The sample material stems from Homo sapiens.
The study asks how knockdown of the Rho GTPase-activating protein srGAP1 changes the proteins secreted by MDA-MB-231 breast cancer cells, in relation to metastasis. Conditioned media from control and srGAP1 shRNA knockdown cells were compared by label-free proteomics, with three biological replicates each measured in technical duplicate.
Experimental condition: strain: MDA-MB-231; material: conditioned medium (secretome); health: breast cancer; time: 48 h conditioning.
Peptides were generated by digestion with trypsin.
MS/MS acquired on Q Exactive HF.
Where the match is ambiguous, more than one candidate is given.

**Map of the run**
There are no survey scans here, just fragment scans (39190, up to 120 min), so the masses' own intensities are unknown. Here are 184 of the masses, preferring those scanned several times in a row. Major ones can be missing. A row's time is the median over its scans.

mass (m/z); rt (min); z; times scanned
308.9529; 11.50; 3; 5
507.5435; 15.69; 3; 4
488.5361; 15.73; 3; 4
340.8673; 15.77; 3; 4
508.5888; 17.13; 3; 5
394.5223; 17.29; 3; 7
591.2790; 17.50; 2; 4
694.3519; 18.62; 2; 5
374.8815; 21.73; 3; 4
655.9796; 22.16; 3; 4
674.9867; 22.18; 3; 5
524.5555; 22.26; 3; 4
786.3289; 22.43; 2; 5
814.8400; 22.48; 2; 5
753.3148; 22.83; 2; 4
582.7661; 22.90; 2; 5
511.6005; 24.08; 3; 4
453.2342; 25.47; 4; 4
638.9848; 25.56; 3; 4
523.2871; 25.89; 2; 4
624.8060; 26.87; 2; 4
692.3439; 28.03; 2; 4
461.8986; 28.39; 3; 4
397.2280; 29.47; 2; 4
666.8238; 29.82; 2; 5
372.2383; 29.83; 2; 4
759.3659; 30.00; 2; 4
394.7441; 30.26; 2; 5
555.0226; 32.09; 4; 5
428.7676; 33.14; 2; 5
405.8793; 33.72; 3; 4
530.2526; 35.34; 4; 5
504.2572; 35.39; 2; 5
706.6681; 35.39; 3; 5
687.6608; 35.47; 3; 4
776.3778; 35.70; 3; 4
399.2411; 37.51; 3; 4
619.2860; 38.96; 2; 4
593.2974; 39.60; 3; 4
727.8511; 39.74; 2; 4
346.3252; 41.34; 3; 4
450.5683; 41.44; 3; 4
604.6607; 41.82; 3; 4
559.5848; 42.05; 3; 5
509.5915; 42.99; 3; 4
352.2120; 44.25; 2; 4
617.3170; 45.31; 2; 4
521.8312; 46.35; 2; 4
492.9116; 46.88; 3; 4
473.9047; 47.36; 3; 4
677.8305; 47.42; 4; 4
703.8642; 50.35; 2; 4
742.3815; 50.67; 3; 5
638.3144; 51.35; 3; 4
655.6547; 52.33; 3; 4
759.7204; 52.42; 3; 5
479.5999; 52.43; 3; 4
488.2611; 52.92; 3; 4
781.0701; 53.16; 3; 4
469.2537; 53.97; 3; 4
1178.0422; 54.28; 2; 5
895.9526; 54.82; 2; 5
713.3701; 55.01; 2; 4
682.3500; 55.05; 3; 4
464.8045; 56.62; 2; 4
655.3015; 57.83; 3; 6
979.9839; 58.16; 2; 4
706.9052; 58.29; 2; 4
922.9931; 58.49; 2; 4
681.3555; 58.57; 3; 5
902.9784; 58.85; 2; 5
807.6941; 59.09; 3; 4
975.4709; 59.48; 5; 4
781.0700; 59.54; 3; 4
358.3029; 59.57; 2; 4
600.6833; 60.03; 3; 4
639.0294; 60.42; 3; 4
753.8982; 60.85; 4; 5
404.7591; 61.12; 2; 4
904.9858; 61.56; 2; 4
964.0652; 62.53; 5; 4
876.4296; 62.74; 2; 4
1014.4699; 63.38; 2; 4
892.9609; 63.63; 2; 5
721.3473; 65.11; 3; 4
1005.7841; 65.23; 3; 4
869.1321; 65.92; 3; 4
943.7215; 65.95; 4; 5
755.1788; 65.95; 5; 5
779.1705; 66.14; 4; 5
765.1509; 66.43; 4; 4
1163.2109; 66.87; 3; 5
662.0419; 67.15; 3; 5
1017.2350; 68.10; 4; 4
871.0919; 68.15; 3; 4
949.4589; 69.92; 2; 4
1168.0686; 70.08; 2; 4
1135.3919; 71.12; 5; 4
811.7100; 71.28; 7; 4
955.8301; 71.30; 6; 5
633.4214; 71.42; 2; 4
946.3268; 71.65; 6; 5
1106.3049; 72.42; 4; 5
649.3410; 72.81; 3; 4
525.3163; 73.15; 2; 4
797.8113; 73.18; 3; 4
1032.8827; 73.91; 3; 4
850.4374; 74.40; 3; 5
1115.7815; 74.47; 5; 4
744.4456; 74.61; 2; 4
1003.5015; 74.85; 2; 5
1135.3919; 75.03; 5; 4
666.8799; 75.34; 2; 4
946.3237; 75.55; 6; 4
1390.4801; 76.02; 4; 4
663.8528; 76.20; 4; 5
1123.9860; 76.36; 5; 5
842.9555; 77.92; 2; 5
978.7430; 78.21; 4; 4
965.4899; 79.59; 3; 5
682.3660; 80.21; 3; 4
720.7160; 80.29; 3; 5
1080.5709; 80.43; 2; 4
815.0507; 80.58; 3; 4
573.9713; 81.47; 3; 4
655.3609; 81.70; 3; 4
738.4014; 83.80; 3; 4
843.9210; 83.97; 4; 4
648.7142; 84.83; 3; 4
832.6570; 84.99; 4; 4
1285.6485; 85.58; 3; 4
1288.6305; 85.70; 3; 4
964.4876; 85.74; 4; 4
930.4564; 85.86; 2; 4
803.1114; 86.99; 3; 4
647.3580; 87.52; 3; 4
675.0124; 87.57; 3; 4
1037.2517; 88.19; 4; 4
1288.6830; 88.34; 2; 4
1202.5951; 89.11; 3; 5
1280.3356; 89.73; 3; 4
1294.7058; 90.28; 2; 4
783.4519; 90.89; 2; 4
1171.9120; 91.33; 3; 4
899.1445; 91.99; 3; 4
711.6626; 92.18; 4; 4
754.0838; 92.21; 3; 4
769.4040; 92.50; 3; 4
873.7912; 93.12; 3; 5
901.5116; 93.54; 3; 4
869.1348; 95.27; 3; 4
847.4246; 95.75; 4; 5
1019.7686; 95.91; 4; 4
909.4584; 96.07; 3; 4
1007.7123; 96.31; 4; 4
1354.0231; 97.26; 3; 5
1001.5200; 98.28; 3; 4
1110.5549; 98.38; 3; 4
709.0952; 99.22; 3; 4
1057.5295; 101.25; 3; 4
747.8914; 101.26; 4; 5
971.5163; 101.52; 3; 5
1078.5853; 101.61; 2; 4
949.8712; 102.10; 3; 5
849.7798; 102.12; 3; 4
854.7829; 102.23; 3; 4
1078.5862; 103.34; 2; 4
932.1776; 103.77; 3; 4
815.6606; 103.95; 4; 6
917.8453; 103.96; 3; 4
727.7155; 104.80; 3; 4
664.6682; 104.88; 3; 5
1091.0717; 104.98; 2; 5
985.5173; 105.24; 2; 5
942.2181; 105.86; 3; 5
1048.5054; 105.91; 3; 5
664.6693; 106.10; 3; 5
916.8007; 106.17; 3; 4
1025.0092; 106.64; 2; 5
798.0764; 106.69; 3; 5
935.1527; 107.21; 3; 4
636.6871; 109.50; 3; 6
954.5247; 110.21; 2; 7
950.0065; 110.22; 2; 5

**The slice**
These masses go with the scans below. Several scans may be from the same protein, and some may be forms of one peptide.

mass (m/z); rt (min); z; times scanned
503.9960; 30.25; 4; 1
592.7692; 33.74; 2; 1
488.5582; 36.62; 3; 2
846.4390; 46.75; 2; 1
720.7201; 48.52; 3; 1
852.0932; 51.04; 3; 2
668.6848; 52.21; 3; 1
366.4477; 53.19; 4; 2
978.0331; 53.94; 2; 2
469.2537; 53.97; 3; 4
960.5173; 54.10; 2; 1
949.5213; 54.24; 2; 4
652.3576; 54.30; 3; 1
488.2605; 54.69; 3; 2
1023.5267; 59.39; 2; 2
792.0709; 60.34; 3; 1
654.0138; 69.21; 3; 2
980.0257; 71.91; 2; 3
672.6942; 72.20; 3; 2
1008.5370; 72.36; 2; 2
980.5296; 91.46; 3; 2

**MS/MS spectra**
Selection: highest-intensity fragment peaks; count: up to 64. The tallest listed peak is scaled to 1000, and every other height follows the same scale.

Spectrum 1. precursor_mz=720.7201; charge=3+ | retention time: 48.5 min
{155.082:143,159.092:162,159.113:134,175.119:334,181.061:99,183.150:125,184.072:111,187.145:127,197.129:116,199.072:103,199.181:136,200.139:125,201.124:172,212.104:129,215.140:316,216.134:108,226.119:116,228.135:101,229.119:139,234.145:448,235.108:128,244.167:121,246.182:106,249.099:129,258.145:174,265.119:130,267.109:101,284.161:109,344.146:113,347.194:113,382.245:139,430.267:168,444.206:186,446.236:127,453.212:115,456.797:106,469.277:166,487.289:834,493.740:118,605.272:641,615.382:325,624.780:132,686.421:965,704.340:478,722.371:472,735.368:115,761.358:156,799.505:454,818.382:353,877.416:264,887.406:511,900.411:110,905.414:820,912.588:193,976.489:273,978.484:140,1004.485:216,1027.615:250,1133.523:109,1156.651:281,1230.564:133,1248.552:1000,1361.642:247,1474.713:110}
Putative peptide: RTMSEVGGSVEDLIAKGPVSK [99%]
Protein: Cathepsin D (CTSD, P07339)
Marked peaks: int. GP 155.082 | int. PV 197.129 | int. AK 200.139 | int. EV-CO 201.124 | y2-H2O 216.134 | int. EV 229.119 | y2 234.145 | int. PVS 284.161 | int. VED 344.146 | int. KGPV 382.245 | y4 430.267 | b9-H2O++ 444.206 | b9++ 453.212 | y9++ 456.797 | y5-H2O 469.277 | y5 487.289 | b10-H2O++ 493.740 | b5 605.272 | y6 615.382 | b12++ 624.780 | y7 686.421 | b6 704.340 | b7 761.358 | y8 799.505 | b8 818.382 | a9 877.416 | b9-H2O 887.406 | b9 905.414 | y9 912.588 | a10 976.489 | b10 1004.485 | y10 1027.615 | b11 1133.523 | y11 1156.651 | b12 1248.552 | b13 1361.642 | b14 1474.713

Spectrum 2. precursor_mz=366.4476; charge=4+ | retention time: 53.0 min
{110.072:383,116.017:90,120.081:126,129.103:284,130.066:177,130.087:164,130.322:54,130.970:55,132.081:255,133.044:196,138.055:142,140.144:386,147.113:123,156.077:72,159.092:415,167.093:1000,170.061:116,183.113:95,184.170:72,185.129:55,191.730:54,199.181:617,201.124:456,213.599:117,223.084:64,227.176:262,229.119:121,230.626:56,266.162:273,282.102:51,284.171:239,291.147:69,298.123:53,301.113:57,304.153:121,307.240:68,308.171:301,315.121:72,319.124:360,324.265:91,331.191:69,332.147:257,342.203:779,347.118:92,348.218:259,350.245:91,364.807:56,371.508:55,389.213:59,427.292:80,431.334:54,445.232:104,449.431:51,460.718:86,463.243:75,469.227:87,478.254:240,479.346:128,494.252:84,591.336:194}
Putative peptide: LLDIAC(+57.02)WIH(+57.02)HK [75%] or anything else [25%]
Protein: Cathepsin D (CTSD, P07339), if the peptide is right
Marked peaks: imm. H 110.072 | y1-H2O 129.103 | y1-NH3 130.087 | imm. C(cam) 133.044 | y1 147.113 | imm. W 159.092 | a2 199.181 | b2 227.176 | y2-H2O 266.162 | y2 284.171 | b3 342.203 | y5++ 389.213 | int. IH(+57.02)H 445.232 | y6-NH3++ 460.718 | y6++ 469.227 | y3 478.254 | int. WIH(+57.02) 494.252 | y4 591.336

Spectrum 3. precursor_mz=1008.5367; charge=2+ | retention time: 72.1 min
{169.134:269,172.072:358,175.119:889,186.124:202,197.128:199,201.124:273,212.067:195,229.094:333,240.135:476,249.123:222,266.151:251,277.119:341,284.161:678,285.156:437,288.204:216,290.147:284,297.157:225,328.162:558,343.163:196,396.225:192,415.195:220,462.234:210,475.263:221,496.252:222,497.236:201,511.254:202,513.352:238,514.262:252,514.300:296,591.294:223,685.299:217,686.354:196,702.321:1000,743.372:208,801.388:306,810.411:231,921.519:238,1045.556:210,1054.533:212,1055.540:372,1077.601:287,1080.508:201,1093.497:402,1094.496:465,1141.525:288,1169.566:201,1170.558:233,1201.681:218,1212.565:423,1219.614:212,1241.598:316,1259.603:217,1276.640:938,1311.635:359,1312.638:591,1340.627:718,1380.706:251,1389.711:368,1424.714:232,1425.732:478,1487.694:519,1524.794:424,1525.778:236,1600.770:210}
Putative peptide: ISVNNVLPVFDNLM(+57.02)QQK [40%] or anything else [60%]
Protein: Cathepsin D (CTSD, P07339), if the peptide is right
Marked peaks: b2 201.124 | b4-H2O 396.225 | b5-NH3 511.254 | y4 591.294 | y11-H2O++ 686.354 | y6-NH3 801.388 | y10-NH3 1259.603 | y10 1276.640

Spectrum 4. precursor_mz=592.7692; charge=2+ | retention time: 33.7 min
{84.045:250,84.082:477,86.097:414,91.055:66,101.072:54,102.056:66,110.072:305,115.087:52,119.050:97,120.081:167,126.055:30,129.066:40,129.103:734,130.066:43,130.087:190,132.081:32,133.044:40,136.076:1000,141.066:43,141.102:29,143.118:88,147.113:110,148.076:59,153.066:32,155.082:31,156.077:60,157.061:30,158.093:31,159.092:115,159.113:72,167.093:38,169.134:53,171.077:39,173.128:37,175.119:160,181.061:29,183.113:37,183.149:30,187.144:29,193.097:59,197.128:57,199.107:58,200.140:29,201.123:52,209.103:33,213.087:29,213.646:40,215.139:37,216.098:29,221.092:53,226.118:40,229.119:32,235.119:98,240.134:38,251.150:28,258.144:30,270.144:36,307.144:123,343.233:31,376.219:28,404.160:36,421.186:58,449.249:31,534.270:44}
Putative peptide: YGLDSDLNC(+57.02)K [70%] or anything else [30%]
Protein: Pigment epithelium-derived factor (SERPINF1, Q95121, Bos taurus), a common contaminant, if the peptide is right
Marked peaks: imm. K-NH3 84.082 | imm. L/I 86.097 | y1-H2O 129.103 | y1-NH3 130.087 | imm. C(cam) 133.044 | imm. Y 136.076 | y1 147.113 | a2 193.097 | b2 221.092 | y2 307.144 | y3-NH3 404.160 | y3 421.186 | y4 534.270

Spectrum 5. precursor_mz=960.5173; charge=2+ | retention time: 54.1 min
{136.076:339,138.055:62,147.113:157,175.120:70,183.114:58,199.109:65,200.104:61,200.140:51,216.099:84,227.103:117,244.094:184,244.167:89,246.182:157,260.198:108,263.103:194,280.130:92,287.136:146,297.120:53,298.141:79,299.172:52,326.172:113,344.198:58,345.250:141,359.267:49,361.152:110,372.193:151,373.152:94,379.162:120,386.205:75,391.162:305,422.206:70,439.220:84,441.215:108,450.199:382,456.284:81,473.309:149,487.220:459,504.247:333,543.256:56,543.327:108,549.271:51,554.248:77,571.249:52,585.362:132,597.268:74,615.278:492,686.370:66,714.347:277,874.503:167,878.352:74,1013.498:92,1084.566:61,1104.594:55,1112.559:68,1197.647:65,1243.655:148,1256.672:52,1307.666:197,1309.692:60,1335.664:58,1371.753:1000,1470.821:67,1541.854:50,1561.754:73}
Putative peptide: YSQAVPAVTEGPIPEVLK plus a sodium ion in place of a proton (+21.982 Da), site not determined [40%] or anything else [60%]
Protein: Cathepsin D (CTSD, P07339), if the peptide is right
Marked peaks: imm. Y 136.076 | y1 147.113 | y2 260.198 | int. SQA 287.136 | int. QAV 299.172 | int. PEV 326.172 | y3 359.267 | b3-H2O 361.152 | b3 379.162 | int. SQAV 386.205 | a4 422.206 | b4 450.199 | b5 549.271 | y5 585.362 | y10 1104.594 | a13 1307.666 | b13 1335.664 | y13 1371.753 | y14 1470.821 | y15 1541.854 | b15 1561.754

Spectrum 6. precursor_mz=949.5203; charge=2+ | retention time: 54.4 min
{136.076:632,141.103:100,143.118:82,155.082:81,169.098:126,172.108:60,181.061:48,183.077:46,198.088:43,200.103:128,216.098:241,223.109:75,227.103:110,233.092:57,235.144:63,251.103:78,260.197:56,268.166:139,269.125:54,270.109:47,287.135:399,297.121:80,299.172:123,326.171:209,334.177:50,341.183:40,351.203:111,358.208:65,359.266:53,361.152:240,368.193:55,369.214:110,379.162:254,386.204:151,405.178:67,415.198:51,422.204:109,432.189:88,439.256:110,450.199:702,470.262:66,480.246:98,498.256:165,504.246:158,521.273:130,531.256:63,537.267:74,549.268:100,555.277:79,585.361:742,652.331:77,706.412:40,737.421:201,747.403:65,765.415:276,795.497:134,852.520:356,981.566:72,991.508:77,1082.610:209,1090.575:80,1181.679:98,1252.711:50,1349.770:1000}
Putative peptide: YSQAVPAVTEGPIPEVLK [99%]
Protein: Cathepsin D (CTSD, P07339)
Marked peaks: imm. Y 136.076 | int. PA-CO 141.103 | int. GP 155.082 | int. PA 169.098 | int. QA-CO 172.108 | int. SQ-H2O 198.088 | int. QA 200.103 | int. SQ 216.098 | a2 223.109 | int. PE 227.103 | b2-H2O 233.092 | b2 251.103 | y2 260.197 | int. AVP 268.166 | int. SQA-H2O 269.125 | int. SQA 287.135 | int. QAV 299.172 | int. PEV 326.171 | y3 359.266 | b3-H2O 361.152 | int. PAVT 369.214 | b3 379.162 | int. SQAV 386.204 | a4 422.204 | b4-H2O 432.189 | int. IPEV 439.256 | b4 450.199 | int. PAVTE 498.256 | a5 521.273 | b5-H2O 531.256 | b5 549.268 | int. PAVTEG 555.277 | y5 585.361 | y7 795.497 | y8 852.520 | y9 981.566 | y10 1082.610 | y11 1181.679 | y12 1252.711 | y13 1349.770

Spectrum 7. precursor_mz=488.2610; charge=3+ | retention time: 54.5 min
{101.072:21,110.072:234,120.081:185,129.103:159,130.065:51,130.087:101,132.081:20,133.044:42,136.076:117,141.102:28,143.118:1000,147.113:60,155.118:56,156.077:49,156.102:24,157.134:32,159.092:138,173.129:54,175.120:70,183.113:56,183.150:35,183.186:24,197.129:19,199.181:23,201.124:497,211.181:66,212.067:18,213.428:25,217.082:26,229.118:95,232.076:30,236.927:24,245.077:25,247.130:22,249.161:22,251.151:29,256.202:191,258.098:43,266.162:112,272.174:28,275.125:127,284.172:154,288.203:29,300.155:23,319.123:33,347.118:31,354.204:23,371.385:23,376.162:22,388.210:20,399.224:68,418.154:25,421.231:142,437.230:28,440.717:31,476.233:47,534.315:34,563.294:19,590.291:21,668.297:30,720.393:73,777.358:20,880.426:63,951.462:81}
Putative peptide: (+57.02)-LLDIAC(+57.02)WIHHK [70%] or anything else [30%]
Protein: Cathepsin D (CTSD, P07339), if the peptide is right
Marked peaks: imm. H 110.072 | y1-H2O 129.103 | y1-NH3 130.087 | imm. C(cam) 133.044 | a1 143.118 | y1 147.113 | imm. W 159.092 | int. LD-CO 201.124 | int. LD 229.118 | int. AC(+57.02) 232.076 | int. HH-CO 247.130 | int. IH 251.151 | a2 256.202 | y2-H2O 266.162 | int. HH 275.125 | y2 284.172 | int. DIA 300.155 | int. C(+57.02)W-CO 319.123 | int. C(+57.02)W 347.118 | int. IHH 388.210 | b3 399.224 | int. AC(+57.02)W 418.154 | y3 421.231 | int. WIH 437.230 | y6++ 440.717 | y7++ 476.233 | y4 534.315 | y9++ 590.291 | y5 720.393 | y6 880.426 | y7 951.462

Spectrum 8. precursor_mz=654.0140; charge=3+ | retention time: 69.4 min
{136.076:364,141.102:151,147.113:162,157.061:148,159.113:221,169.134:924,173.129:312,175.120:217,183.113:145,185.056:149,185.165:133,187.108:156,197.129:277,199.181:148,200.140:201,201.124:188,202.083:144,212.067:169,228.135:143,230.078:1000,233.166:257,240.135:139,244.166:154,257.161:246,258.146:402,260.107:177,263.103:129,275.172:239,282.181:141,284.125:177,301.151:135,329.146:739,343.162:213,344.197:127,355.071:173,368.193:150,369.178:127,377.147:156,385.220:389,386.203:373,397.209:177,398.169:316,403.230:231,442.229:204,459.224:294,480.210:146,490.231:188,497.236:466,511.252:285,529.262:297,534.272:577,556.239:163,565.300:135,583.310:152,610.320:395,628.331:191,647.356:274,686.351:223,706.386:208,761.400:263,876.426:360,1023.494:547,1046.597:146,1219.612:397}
Putative peptide: ISVNN(+0.98)VLPVFDNLMQQK [65%] or ISVN(+0.98)NVLPVFDNLMQQK [35%]
These differ only in where the modification sits.
Protein: Cathepsin D (CTSD, P07339)
Marked peaks, assuming the first: y1 147.113 | a2 173.129 | b2-H2O 183.113 | b2 201.124 | y2-H2O 257.161 | y2-NH3 258.146 | y2 275.172 | b3-H2O 282.181 | int. SVN 301.151 | int. VNN(+0.98) 329.146 | int. DNL 343.162 | int. PVF 344.197 | int. FDN 377.147 | y3-H2O 385.220 | y3-NH3 386.203 | b4-NH3 397.209 | y3 403.230 | int. NN(+0.98)VL 442.229 | int. PVFD 459.224 | int. FDNL 490.231 | b5-H2O 511.252 | b5 529.262 | y4 534.272 | b6 628.331 | y5 647.356 | int. PVFDNL 686.351 | y6 761.400 | y7 876.426 | y8 1023.494 | y10 1219.612

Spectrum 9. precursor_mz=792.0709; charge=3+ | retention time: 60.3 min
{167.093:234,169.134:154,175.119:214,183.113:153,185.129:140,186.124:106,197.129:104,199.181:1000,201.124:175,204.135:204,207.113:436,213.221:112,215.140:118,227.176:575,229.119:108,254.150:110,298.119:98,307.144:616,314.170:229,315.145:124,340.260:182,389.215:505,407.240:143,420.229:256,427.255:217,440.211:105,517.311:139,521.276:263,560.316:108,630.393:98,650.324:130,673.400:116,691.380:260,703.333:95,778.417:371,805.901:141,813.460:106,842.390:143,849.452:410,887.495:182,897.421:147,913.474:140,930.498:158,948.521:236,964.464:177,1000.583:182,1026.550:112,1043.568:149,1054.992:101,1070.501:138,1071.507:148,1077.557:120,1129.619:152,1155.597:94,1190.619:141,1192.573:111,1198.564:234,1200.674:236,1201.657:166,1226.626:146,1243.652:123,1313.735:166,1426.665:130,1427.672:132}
Putative peptide: AYWQVH(+57.02)LDQVEVASGLTLC(+57.02)K [65%] or (+57.02)-AYWQVHLDQVEVASGLTLC(+57.02)K [10%] or anything else [25%]
These differ only in where the modification sits.
Protein: Cathepsin D (CTSD, P07339), if the peptide is right
Marked peaks, assuming the first: a2 207.113 | y2 307.144 | int. VH(+57.02)L 407.240 | y3 420.229 | y4 521.276 | y6 691.380 | y7 778.417 | b6 842.390 | y8 849.452 | y16++ 913.474 | y9-H2O 930.498 | y9 948.521 | b8 1070.501 | b8 13C 1071.507 | y10 1077.557 | b9 1198.564 | b11 1426.665 | b11 13C 1427.672

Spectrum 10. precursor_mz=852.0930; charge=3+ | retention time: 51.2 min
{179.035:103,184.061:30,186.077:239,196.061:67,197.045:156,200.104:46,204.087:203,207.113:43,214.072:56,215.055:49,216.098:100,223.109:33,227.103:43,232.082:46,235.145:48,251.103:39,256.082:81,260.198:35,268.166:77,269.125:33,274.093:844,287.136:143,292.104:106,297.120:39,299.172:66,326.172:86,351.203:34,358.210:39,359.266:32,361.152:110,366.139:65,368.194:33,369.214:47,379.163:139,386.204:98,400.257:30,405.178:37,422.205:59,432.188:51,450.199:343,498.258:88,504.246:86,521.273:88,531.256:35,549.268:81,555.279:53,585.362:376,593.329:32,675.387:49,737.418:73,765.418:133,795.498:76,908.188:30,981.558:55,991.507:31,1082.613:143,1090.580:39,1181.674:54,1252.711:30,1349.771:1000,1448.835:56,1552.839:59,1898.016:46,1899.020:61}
Putative peptide: YSQAVPAVTEGPIPEVLK with O-linked sugar of composition HexNAc1Hex1NeuAc1 (+656.228 Da) (unlocalised) [90%]
Protein: Cathepsin D (CTSD, P07339)
Marked peaks: HexNAc-H2O oxonium 186.077 | int. QA 200.104 | HexNAc oxonium 204.087 | int. SQ 216.098 | a2 223.109 | int. PE 227.103 | b2 251.103 | y2 260.198 | int. AVP 268.166 | int. SQA-H2O 269.125 | NeuAc-H2O oxonium 274.093 | int. SQA 287.136 | NeuAc oxonium 292.104 | int. QAV 299.172 | int. PEV 326.172 | y3 359.266 | b3-H2O 361.152 | HexHexNAc oxonium 366.139 | int. PAVT 369.214 | b3 379.163 | int. SQAV 386.204 | a4 422.205 | b4-H2O 432.188 | b4 450.199 | int. PAVTE 498.258 | a5 521.273 | b5-H2O 531.256 | b5 549.268 | int. PAVTEG 555.279 | y5 585.362 | y13++ 675.387 | y7 795.498 | y9 981.558 | y10 1082.613 | y11 1181.674 | y12 1252.711 | y13 1349.771 | y14 1448.835 | Y0 1898.016 | Y0 13C 1899.020

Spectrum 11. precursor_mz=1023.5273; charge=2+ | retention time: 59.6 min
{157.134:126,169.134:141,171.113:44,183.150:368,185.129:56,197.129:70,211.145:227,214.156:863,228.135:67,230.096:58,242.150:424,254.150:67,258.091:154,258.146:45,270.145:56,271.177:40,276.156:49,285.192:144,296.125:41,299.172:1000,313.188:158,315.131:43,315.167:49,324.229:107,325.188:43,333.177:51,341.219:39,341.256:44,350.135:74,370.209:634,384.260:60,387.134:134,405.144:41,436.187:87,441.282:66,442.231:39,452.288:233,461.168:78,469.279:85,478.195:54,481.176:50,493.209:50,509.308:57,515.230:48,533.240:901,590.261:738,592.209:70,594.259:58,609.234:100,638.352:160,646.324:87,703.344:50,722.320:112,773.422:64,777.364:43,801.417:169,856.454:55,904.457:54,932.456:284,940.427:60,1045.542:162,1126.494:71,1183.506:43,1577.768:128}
Putative peptide: (+57.02)-AIGAVPLIQGEYMIPC(+57.02)EK [75%] or anything else [25%]
Protein: Cathepsin D (CTSD, P07339), if the peptide is right
Marked peaks: int. VP-CO 169.134 | int. IG 171.113 | int. PL-CO 183.150 | int. VP 197.129 | int. PL 211.145 | a2 214.156 | int. GAV 228.135 | int. PC(+57.02)-CO 230.096 | b2 242.150 | int. PC(+57.02) 258.091 | y2-H2O 258.146 | a3 271.177 | y2 276.156 | b3 299.172 | int. QGE 315.131 | int. PLI 324.229 | int. GAVP 325.188 | int. IGAV 341.219 | int. GEY 350.135 | b4 370.209 | int. PC(+57.02)E 387.134 | y3 436.187 | a5 441.282 | int. PLIQ 452.288 | b5 469.279 | int. QGEY 478.195 | int. GEYM 481.176 | int. PLIQG 509.308 | y4-H2O 515.230 | y4 533.240 | int. PLIQGE 638.352 | y5 646.324 | y6 777.364 | y7 940.427 | y9 1126.494 | y13 1577.768

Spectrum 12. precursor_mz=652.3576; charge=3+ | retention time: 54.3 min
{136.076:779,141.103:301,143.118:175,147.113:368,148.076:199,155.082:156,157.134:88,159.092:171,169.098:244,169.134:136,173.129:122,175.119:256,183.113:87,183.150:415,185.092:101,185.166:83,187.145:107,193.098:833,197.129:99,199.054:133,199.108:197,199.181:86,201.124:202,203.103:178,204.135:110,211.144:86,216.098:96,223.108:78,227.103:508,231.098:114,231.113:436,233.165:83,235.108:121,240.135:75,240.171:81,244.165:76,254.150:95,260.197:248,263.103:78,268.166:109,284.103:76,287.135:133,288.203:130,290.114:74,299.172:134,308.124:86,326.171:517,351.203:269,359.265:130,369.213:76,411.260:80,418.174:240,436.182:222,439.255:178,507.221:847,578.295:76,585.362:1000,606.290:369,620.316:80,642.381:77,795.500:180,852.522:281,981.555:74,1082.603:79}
Relative to scan 6, this peptide measures about 57.02 Da heavier. Recurring here: scan 6's y2, y3, y5, y7, y8, y9 and y10. Moved by the same mass: that scan's b2 to 308.124, b3 to 436.182, b4 to 507.221, b5 to 606.290.
Putative peptide: (+57.02)-YSQAVPAVTEGPIPEVLK [75%] or anything else [25%]
Protein: Cathepsin D (CTSD, P07339), if the peptide is right
Marked peaks: imm. Y 136.076 | int. PA-CO 141.103 | y1 147.113 | int. GP 155.082 | int. PA 169.098 | int. VP-CO 169.134 | int. VT-CO 173.129 | int. VT-H2O 183.113 | int. PI-CO 183.150 | a1 193.098 | int. VP 197.129 | int. PE-CO 199.108 | int. VT 201.124 | int. TE-CO 203.103 | int. PI 211.144 | int. SQ 216.098 | int. PE 227.103 | int. TE 231.098 | y2 260.197 | int. AVP 268.166 | int. SQA 287.135 | b2-H2O 290.114 | int. QAV 299.172 | b2 308.124 | int. PEV 326.171 | y3 359.265 | int. PAVT 369.213 | b3-H2O 418.174 | b3 436.182 | int. IPEV 439.255 | b4 507.221 | a5 578.295 | y5 585.362 | b5 606.290 | y7 795.500 | y8 852.522 | y9 981.555 | y10 1082.603

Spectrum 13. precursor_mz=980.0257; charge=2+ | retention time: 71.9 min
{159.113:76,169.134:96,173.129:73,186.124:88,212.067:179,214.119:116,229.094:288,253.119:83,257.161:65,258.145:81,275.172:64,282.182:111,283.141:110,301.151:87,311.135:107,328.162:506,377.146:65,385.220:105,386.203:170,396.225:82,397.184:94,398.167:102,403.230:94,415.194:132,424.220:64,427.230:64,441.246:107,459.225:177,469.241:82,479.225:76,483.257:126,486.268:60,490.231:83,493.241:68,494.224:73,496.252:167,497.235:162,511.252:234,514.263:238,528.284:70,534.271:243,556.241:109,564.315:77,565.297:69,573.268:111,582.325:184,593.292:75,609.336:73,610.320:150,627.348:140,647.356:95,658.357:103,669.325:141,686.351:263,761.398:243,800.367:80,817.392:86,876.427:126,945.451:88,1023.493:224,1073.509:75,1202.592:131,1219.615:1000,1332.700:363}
Putative peptide: ISVNNVLPVFDNLMQQK [99%]
Protein: Cathepsin D (CTSD, P07339)
Marked peaks: a2 173.129 | int. VN-CO 186.124 | int. VN 214.119 | int. NN 229.094 | y2-H2O 257.161 | y2-NH3 258.145 | y2 275.172 | b3-H2O 282.182 | int. SVN-H2O 283.141 | int. SVN 301.151 | int. VNN 328.162 | int. FDN 377.146 | y3-H2O 385.220 | y3-NH3 386.203 | b4-H2O 396.225 | y3 403.230 | int. SVNN 415.194 | int. VNNV 427.230 | int. NNVL 441.246 | int. PVFD 459.225 | int. FDNL 490.231 | b5-NH3 511.252 | b5 528.284 | y4 534.271 | int. PVFDN 573.268 | b6-H2O 609.336 | b6 627.348 | y5 647.356 | int. PVFDNL 686.351 | y6 761.398 | y7 876.427 | y8 1023.493 | y10-NH3 1202.592 | y10 1219.615 | y11 1332.700

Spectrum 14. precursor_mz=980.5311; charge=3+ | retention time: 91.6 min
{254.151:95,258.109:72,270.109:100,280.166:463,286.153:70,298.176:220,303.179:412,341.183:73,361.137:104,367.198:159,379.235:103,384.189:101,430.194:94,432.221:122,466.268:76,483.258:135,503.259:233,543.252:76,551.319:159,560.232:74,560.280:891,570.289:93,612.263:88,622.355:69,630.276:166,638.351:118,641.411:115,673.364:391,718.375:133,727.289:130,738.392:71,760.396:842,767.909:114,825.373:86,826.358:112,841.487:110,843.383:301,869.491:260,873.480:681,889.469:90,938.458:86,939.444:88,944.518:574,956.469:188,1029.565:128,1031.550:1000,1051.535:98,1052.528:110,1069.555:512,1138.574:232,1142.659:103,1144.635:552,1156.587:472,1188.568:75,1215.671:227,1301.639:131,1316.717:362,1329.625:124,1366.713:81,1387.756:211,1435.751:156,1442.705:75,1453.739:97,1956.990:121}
Putative peptide: SGESPTANVLLSPLSVATALSALSLGAEQR [99%]
Protein: Pigment epithelium-derived factor (SERPINF1, Q95121, Bos taurus), a common contaminant
Marked peaks: int. EQ 258.109 | int. LSP-H2O 280.166 | y2-NH3 286.153 | int. LSP 298.176 | y2 303.179 | b4 361.137 | int. PTAN 384.189 | y3 432.221 | int. PTANV 483.258 | y4 503.259 | y5-NH3 543.252 | y5 560.280 | b7-H2O 612.263 | b7 630.276 | y6 673.364 | b8-NH3 727.289 | y7 760.396 | b9-H2O 825.373 | b9-NH3 826.358 | b9 843.383 | y8 873.480 | b10-H2O 938.458 | b10-NH3 939.444 | y9 944.518 | b10 956.469 | y10 1031.550 | b11-H2O 1051.535 | b11-NH3 1052.528 | b11 1069.555 | b12-H2O 1138.574 | y11 1144.635 | b12 1156.587 | y12 1215.671 | y13 1316.717 | b14 1366.713 | y14 1387.756 | b15-H2O 1435.751

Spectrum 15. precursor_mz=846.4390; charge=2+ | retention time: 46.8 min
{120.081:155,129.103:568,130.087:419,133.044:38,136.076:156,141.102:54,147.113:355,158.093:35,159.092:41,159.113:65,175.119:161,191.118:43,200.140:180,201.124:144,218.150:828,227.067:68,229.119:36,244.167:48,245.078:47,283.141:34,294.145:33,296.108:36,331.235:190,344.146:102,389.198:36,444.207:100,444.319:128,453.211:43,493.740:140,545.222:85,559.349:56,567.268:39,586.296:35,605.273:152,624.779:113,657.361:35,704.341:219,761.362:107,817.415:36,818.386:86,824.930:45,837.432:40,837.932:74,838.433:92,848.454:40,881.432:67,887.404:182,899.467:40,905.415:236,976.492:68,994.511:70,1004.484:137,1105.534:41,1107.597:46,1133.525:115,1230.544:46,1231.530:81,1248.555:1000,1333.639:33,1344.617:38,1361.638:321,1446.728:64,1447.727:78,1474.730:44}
Against scan 1, the neutral mass is about 468.28 Da lighter. Shared peaks include scan 1's b9, b9++, b10, b11, b12, b12++, b13 and b14. Moved by the same mass: scan 1's y6 to 147.113 (y1 here), y7 to 218.150 (y2 here), y8 to 331.235 (y3 here), y9 to 444.319 (y4 here), y10 to 559.349 (y5 here).
Putative peptide: RTMSEVGGSVEDLIAK [99%]
Protein: Cathepsin D (CTSD, P07339)
Marked peaks: y1-H2O 129.103 | y1-NH3 130.087 | y1 147.113 | y2-H2O 200.140 | y2-NH3 201.124 | y2 218.150 | int. ED-H2O 227.067 | int. EV 229.119 | int. ED 245.078 | y3 331.235 | int. VED 344.146 | b3 389.198 | b9-H2O++ 444.207 | y4 444.319 | b9++ 453.211 | b10-H2O++ 493.740 | y5 559.349 | b11++ 567.268 | b5 605.273 | b12++ 624.779 | b6 704.341 | b7 761.362 | b8 818.386 | p-H2O++ 837.432 | p-H2O++ 13C 837.932 | p-H2O++ 13C2 838.433 | b9-H2O 887.404 | b9 905.415 | a10 976.492 | b10 1004.484 | a11 1105.534 | b11 1133.525 | b12-H2O 1230.544 | b12-NH3 1231.530 | b12 1248.555 | a13 1333.639 | b13-NH3 1344.617 | b13 1361.638 | a14 1446.728 | a14 13C 1447.727 | b14 1474.730
Looks chimeric with: VTNRDIIC(+57.02)QIAYAR, charge 2, m/z 846.95; its peaks: y1 175.119 | b5 586.296 | y7 881.432 | y8 994.511 | y9 1107.597

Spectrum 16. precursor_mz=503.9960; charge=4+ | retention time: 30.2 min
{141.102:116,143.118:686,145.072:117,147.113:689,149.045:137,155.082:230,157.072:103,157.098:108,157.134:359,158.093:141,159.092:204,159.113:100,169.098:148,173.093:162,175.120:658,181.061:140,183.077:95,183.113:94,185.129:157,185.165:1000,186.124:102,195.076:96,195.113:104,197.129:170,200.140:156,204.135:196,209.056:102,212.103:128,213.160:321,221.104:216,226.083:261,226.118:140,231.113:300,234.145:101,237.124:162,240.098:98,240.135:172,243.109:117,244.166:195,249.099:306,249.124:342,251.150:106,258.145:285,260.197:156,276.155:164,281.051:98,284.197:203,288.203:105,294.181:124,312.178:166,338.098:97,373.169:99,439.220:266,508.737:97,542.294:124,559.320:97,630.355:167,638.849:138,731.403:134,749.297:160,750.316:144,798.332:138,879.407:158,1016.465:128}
Putative peptide: none found

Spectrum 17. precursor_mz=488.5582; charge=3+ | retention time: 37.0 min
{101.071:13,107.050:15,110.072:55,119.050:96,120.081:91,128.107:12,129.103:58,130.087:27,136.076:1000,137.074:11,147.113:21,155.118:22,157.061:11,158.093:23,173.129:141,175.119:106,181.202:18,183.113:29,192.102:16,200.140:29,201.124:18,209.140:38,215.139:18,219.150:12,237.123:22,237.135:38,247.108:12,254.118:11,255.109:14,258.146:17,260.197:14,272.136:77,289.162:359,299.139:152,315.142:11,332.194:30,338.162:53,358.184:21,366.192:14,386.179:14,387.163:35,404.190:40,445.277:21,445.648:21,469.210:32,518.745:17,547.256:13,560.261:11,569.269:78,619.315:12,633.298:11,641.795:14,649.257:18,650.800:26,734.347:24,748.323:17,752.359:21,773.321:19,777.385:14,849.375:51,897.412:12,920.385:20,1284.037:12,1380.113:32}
Putative peptide: YYTVFDRDN(+0.98)NR [99%]
Protein: Cathepsin D (CTSD, P07339)
Marked peaks: imm. F 120.081 | imm. Y 136.076 | y1-NH3 158.093 | int. TV-CO 173.129 | y1 175.119 | int. TV-H2O 183.113 | int. TV 201.124 | y2-NH3 272.136 | y2 289.162 | a2 299.139 | y5++ 338.162 | y3-H2O 386.179 | y3-NH3 387.163 | y3 404.190 | y7++ 469.210 | y8++ 518.745 | y9-H2O++ 560.261 | y9++ 569.269 | y10-H2O++ 641.795 | y10++ 650.800 | y6-NH3 773.321 | y7-NH3 920.385

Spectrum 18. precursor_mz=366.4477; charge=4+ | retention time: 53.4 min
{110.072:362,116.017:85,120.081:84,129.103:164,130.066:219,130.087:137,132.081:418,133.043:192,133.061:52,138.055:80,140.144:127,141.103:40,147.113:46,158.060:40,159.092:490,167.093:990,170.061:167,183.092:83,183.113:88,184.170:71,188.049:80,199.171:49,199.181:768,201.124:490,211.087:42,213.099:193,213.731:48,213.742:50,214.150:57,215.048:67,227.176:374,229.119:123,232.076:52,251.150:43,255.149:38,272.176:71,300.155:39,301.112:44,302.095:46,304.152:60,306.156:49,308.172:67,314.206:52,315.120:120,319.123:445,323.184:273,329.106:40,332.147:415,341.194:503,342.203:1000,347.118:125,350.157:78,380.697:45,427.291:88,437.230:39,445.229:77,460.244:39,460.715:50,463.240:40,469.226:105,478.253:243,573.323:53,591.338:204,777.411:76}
Putative peptide: LLDIAC(+57.02)WIHH(+57.02)K [90%]
Protein: Cathepsin D (CTSD, P07339)
Marked peaks: imm. H 110.072 | y1-H2O 129.103 | y1-NH3 130.087 | imm. C(cam) 133.043 | y1 147.113 | imm. W 159.092 | a2 199.181 | int. LD-CO 201.124 | b2 227.176 | int. LD 229.119 | int. AC(+57.02) 232.076 | int. IH 251.150 | int. DIA 300.155 | int. HH(+57.02)-CO 304.152 | a3 314.206 | int. C(+57.02)W-CO 319.123 | y2-H2O 323.184 | int. HH(+57.02) 332.147 | y2 341.194 | b3 342.203 | int. C(+57.02)W 347.118 | y5-NH3++ 380.697 | int. WIH 437.230 | int. IHH(+57.02) 445.229 | y3-H2O 460.244 | y6-NH3++ 460.715 | y6++ 469.226 | y3 478.253 | y4-H2O 573.323 | y4 591.338 | y5 777.411

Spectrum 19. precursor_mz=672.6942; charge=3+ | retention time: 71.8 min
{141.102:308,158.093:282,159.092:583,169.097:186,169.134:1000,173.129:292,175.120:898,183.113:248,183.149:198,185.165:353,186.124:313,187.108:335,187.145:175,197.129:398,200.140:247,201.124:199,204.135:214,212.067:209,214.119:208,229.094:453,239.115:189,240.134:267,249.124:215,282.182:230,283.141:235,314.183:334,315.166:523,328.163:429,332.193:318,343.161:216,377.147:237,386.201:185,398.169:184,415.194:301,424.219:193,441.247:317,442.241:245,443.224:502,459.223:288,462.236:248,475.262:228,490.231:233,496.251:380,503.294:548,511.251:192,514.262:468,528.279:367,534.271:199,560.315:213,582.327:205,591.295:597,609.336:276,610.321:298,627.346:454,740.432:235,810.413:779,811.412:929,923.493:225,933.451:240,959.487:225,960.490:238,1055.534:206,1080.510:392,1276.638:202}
Putative peptide: unknown

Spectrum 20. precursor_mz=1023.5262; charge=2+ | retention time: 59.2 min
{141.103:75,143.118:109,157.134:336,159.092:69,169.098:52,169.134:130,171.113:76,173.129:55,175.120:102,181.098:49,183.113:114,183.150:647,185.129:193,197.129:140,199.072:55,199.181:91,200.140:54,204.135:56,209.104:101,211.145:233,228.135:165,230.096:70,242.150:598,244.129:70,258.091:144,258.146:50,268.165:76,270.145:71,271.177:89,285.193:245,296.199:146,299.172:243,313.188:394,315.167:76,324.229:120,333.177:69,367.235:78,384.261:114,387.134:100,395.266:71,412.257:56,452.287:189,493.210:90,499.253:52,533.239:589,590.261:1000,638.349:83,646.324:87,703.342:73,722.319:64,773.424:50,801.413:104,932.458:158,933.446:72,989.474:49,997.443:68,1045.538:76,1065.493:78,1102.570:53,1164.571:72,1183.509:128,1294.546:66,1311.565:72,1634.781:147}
Putative peptide: AIGAVPLIQGEYMIPC(+57.02)EK(+57.02) [35%] or AIGAVPLIQGEYMIPC(+57.02)E(+57.02)K [35%] or anything else [30%]
These differ only in where the modification sits.
Protein: Cathepsin D (CTSD, P07339), if the peptide is right
Marked peaks, assuming the first: a2 157.134 | b2 185.129 | y1 204.135 | int. GAV 228.135 | b3 242.150 | int. AVP 268.165 | a4 285.193 | int. IQG 299.172 | b4 313.188 | y2-H2O 315.167 | int. PLI 324.229 | y2 333.177 | a5 384.261 | int. PC(+57.02)E 387.134 | b5 412.257 | int. PLIQ 452.287 | y3 493.210 | y4 590.261 | int. PLIQGE 638.349 | y5 703.342 | y7 997.443 | y9 1183.509 | y10-NH3 1294.546 | y10 1311.565 | y13 1634.781

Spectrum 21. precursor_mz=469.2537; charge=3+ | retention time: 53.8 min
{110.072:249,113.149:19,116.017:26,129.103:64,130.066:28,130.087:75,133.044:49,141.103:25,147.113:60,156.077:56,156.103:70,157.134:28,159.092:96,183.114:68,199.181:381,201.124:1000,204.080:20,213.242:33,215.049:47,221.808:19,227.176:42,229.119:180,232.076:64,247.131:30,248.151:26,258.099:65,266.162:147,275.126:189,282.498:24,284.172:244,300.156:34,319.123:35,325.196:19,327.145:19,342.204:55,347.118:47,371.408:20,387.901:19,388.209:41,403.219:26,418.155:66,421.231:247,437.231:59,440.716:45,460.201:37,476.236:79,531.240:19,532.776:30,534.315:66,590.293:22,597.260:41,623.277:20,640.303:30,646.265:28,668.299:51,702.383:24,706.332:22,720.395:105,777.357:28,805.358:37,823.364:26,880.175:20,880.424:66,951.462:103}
Relative to scan 18, the neutral mass is about 57.02 Da lighter. Recurring here: scan 18's b2, b3 and y1. Moved by the same mass, divided by the ion's charge: that scan's y2 to 284.172, y3 to 421.231, y4 to 534.315, y5 to 720.395, y6++ to 440.716.
Putative peptide: LLDIAC(+57.02)WIHHK [99%]
Protein: Cathepsin D (CTSD, P07339)
Marked peaks: imm. H 110.072 | y1-H2O 129.103 | y1-NH3 130.087 | imm. C(cam) 133.044 | y1 147.113 | imm. W 159.092 | a2 199.181 | b2 227.176 | y2-H2O 266.162 | y2 284.172 | int. DIA 300.156 | b3 342.204 | int. IHH 388.209 | y3-H2O 403.219 | int. AC(+57.02)W 418.155 | y3 421.231 | int. WIH 437.231 | y6++ 440.716 | int. C(+57.02)WI 460.201 | y7++ 476.236 | int. IAC(+57.02)W 531.240 | y8++ 532.776 | y4 534.315 | y9++ 590.293 | int. C(+57.02)WIH 597.260 | y5 720.395 | y6 880.424 | y7 951.462

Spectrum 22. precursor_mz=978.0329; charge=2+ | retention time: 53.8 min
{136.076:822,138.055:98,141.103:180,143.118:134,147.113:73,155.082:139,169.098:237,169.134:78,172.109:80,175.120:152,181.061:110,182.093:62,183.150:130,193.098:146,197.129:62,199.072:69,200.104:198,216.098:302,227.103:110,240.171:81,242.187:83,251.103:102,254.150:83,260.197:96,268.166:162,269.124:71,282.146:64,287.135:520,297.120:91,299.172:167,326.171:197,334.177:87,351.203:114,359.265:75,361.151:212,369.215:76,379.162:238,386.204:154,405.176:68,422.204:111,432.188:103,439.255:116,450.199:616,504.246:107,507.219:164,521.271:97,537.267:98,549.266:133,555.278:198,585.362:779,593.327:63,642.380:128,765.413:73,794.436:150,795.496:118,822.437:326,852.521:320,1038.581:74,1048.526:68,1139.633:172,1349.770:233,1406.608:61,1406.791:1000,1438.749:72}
Against scan 6, the neutral mass is about 57.03 Da heavier. Recurring here: scan 6's b3, b4, b5, y2, y3, y5, y7 and y8. Shifted by that mass: that scan's y9 to 1038.581, y10 to 1139.633, y13 to 1406.791.
Putative peptide: YSQAVPAVTE(+57.02)GPIPEVLK [90%]
Protein: Cathepsin D (CTSD, P07339)
Marked peaks: imm. Y 136.076 | int. PA-CO 141.103 | y1 147.113 | int. GP 155.082 | int. PA 169.098 | int. VP-CO 169.134 | int. QA-CO 172.109 | int. VP 197.129 | int. QA 200.104 | int. SQ 216.098 | int. PE 227.103 | y2-H2O 242.187 | b2 251.103 | y2 260.197 | int. AVP 268.166 | int. SQA-H2O 269.124 | int. SQA 287.135 | int. QAV 299.172 | int. PEV 326.171 | y3 359.265 | b3-H2O 361.151 | int. PAVT 369.215 | b3 379.162 | int. SQAV 386.204 | a4 422.204 | b4-H2O 432.188 | int. IPEV 439.255 | b4 450.199 | a5 521.271 | b5 549.266 | int. PAVTE(+57.02) 555.278 | y5 585.362 | y7 795.496 | y8 852.521 | y9 1038.581 | y10 1139.633 | y13 1406.791

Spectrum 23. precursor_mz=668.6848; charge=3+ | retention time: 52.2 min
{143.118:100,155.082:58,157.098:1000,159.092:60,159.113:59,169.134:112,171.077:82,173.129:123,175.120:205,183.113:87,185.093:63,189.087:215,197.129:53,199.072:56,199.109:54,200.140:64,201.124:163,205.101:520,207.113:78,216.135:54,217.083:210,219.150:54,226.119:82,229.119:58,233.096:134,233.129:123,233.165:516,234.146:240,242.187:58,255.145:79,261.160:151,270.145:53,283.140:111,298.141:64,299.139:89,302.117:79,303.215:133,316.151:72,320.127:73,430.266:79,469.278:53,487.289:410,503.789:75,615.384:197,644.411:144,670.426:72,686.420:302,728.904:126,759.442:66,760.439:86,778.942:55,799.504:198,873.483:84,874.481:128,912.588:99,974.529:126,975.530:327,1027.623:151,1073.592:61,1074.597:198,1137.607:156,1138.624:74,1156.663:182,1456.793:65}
Against scan 1, the neutral mass is about 156.11 Da lighter. Recurring here: that scan's y4, y5, y6, y7, y8, y9, y10 and y11.
Putative peptide: TMSEVGGSVEDLIAKGPVSK [99%]
Protein: Cathepsin D (CTSD, P07339)
Marked peaks: a2 205.101 | y2-H2O 216.135 | b2 233.096 | y2 234.146 | int. SEV-H2O 298.141 | b3-H2O 302.117 | int. SEV 316.151 | b3 320.127 | y4 430.266 | y5-H2O 469.278 | y5 487.289 | y6 615.384 | y7 686.420 | y15++ 728.904 | y8 799.504 | y9 912.588 | y10 1027.623 | y11 1156.663 | y15 1456.793

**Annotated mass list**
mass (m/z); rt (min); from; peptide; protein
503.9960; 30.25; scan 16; no label; -
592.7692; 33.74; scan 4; YGLDSDLNC(+57.02)K (uncertain); SERPINF1 of Bos taurus, a contaminant, if the peptide is right
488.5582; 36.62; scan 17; YYTVFDRDN(+0.98)NR; CTSD
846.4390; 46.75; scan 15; RTMSEVGGSVEDLIAK; CTSD
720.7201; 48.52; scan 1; RTMSEVGGSVEDLIAKGPVSK; CTSD
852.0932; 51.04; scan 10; YSQAVPAVTEGPIPEVLK and O-linked sugar of composition HexNAc1Hex1NeuAc1 (+656.228 Da), position not fixed by the fragments; CTSD
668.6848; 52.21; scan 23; TMSEVGGSVEDLIAKGPVSK; CTSD
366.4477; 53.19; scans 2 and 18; LLDIAC(+57.02)WIHH(+57.02)K; CTSD
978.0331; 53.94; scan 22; YSQAVPAVTE(+57.02)GPIPEVLK; CTSD
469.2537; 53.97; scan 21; LLDIAC(+57.02)WIHHK; CTSD
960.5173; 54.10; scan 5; YSQAVPAVTEGPIPEVLK with a sodium ion in place of a proton (+21.982 Da) (unlocalised) (only a guess); CTSD, if the peptide is right
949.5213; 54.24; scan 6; YSQAVPAVTEGPIPEVLK; CTSD
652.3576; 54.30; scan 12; (+57.02)-YSQAVPAVTEGPIPEVLK (uncertain); CTSD, if the peptide is right
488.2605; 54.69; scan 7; (+57.02)-LLDIAC(+57.02)WIHHK (uncertain); CTSD, if the peptide is right
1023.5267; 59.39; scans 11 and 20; (+57.02)-AIGAVPLIQGEYMIPC(+57.02)EK (uncertain); CTSD, if the peptide is right
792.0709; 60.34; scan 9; AYWQVH(+57.02)LDQVEVASGLTLC(+57.02)K (uncertain); CTSD, if the peptide is right
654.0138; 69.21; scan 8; ISVNN(+0.98)VLPVFDNLMQQK (site uncertain); CTSD
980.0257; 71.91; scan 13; ISVNNVLPVFDNLMQQK; CTSD
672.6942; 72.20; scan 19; no label; -
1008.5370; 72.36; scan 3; ISVNNVLPVFDNLM(+57.02)QQK (only a guess); CTSD, if the peptide is right
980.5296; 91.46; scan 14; SGESPTANVLLSPLSVATALSALSLGAEQR; SERPINF1 of Bos taurus, a contaminant

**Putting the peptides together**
- Scans 1, 6, 8, 10, 13, 15, 17, 18, 21, 22 and 23: 7 peptides of Cathepsin D (CTSD, P07339). These scans cover residues 34-72, 112-122, 206-222 and 393-403 of its 412 residues. Scans 2, 3, 5, 7, 9, 11, 12 and 20 may belong here too.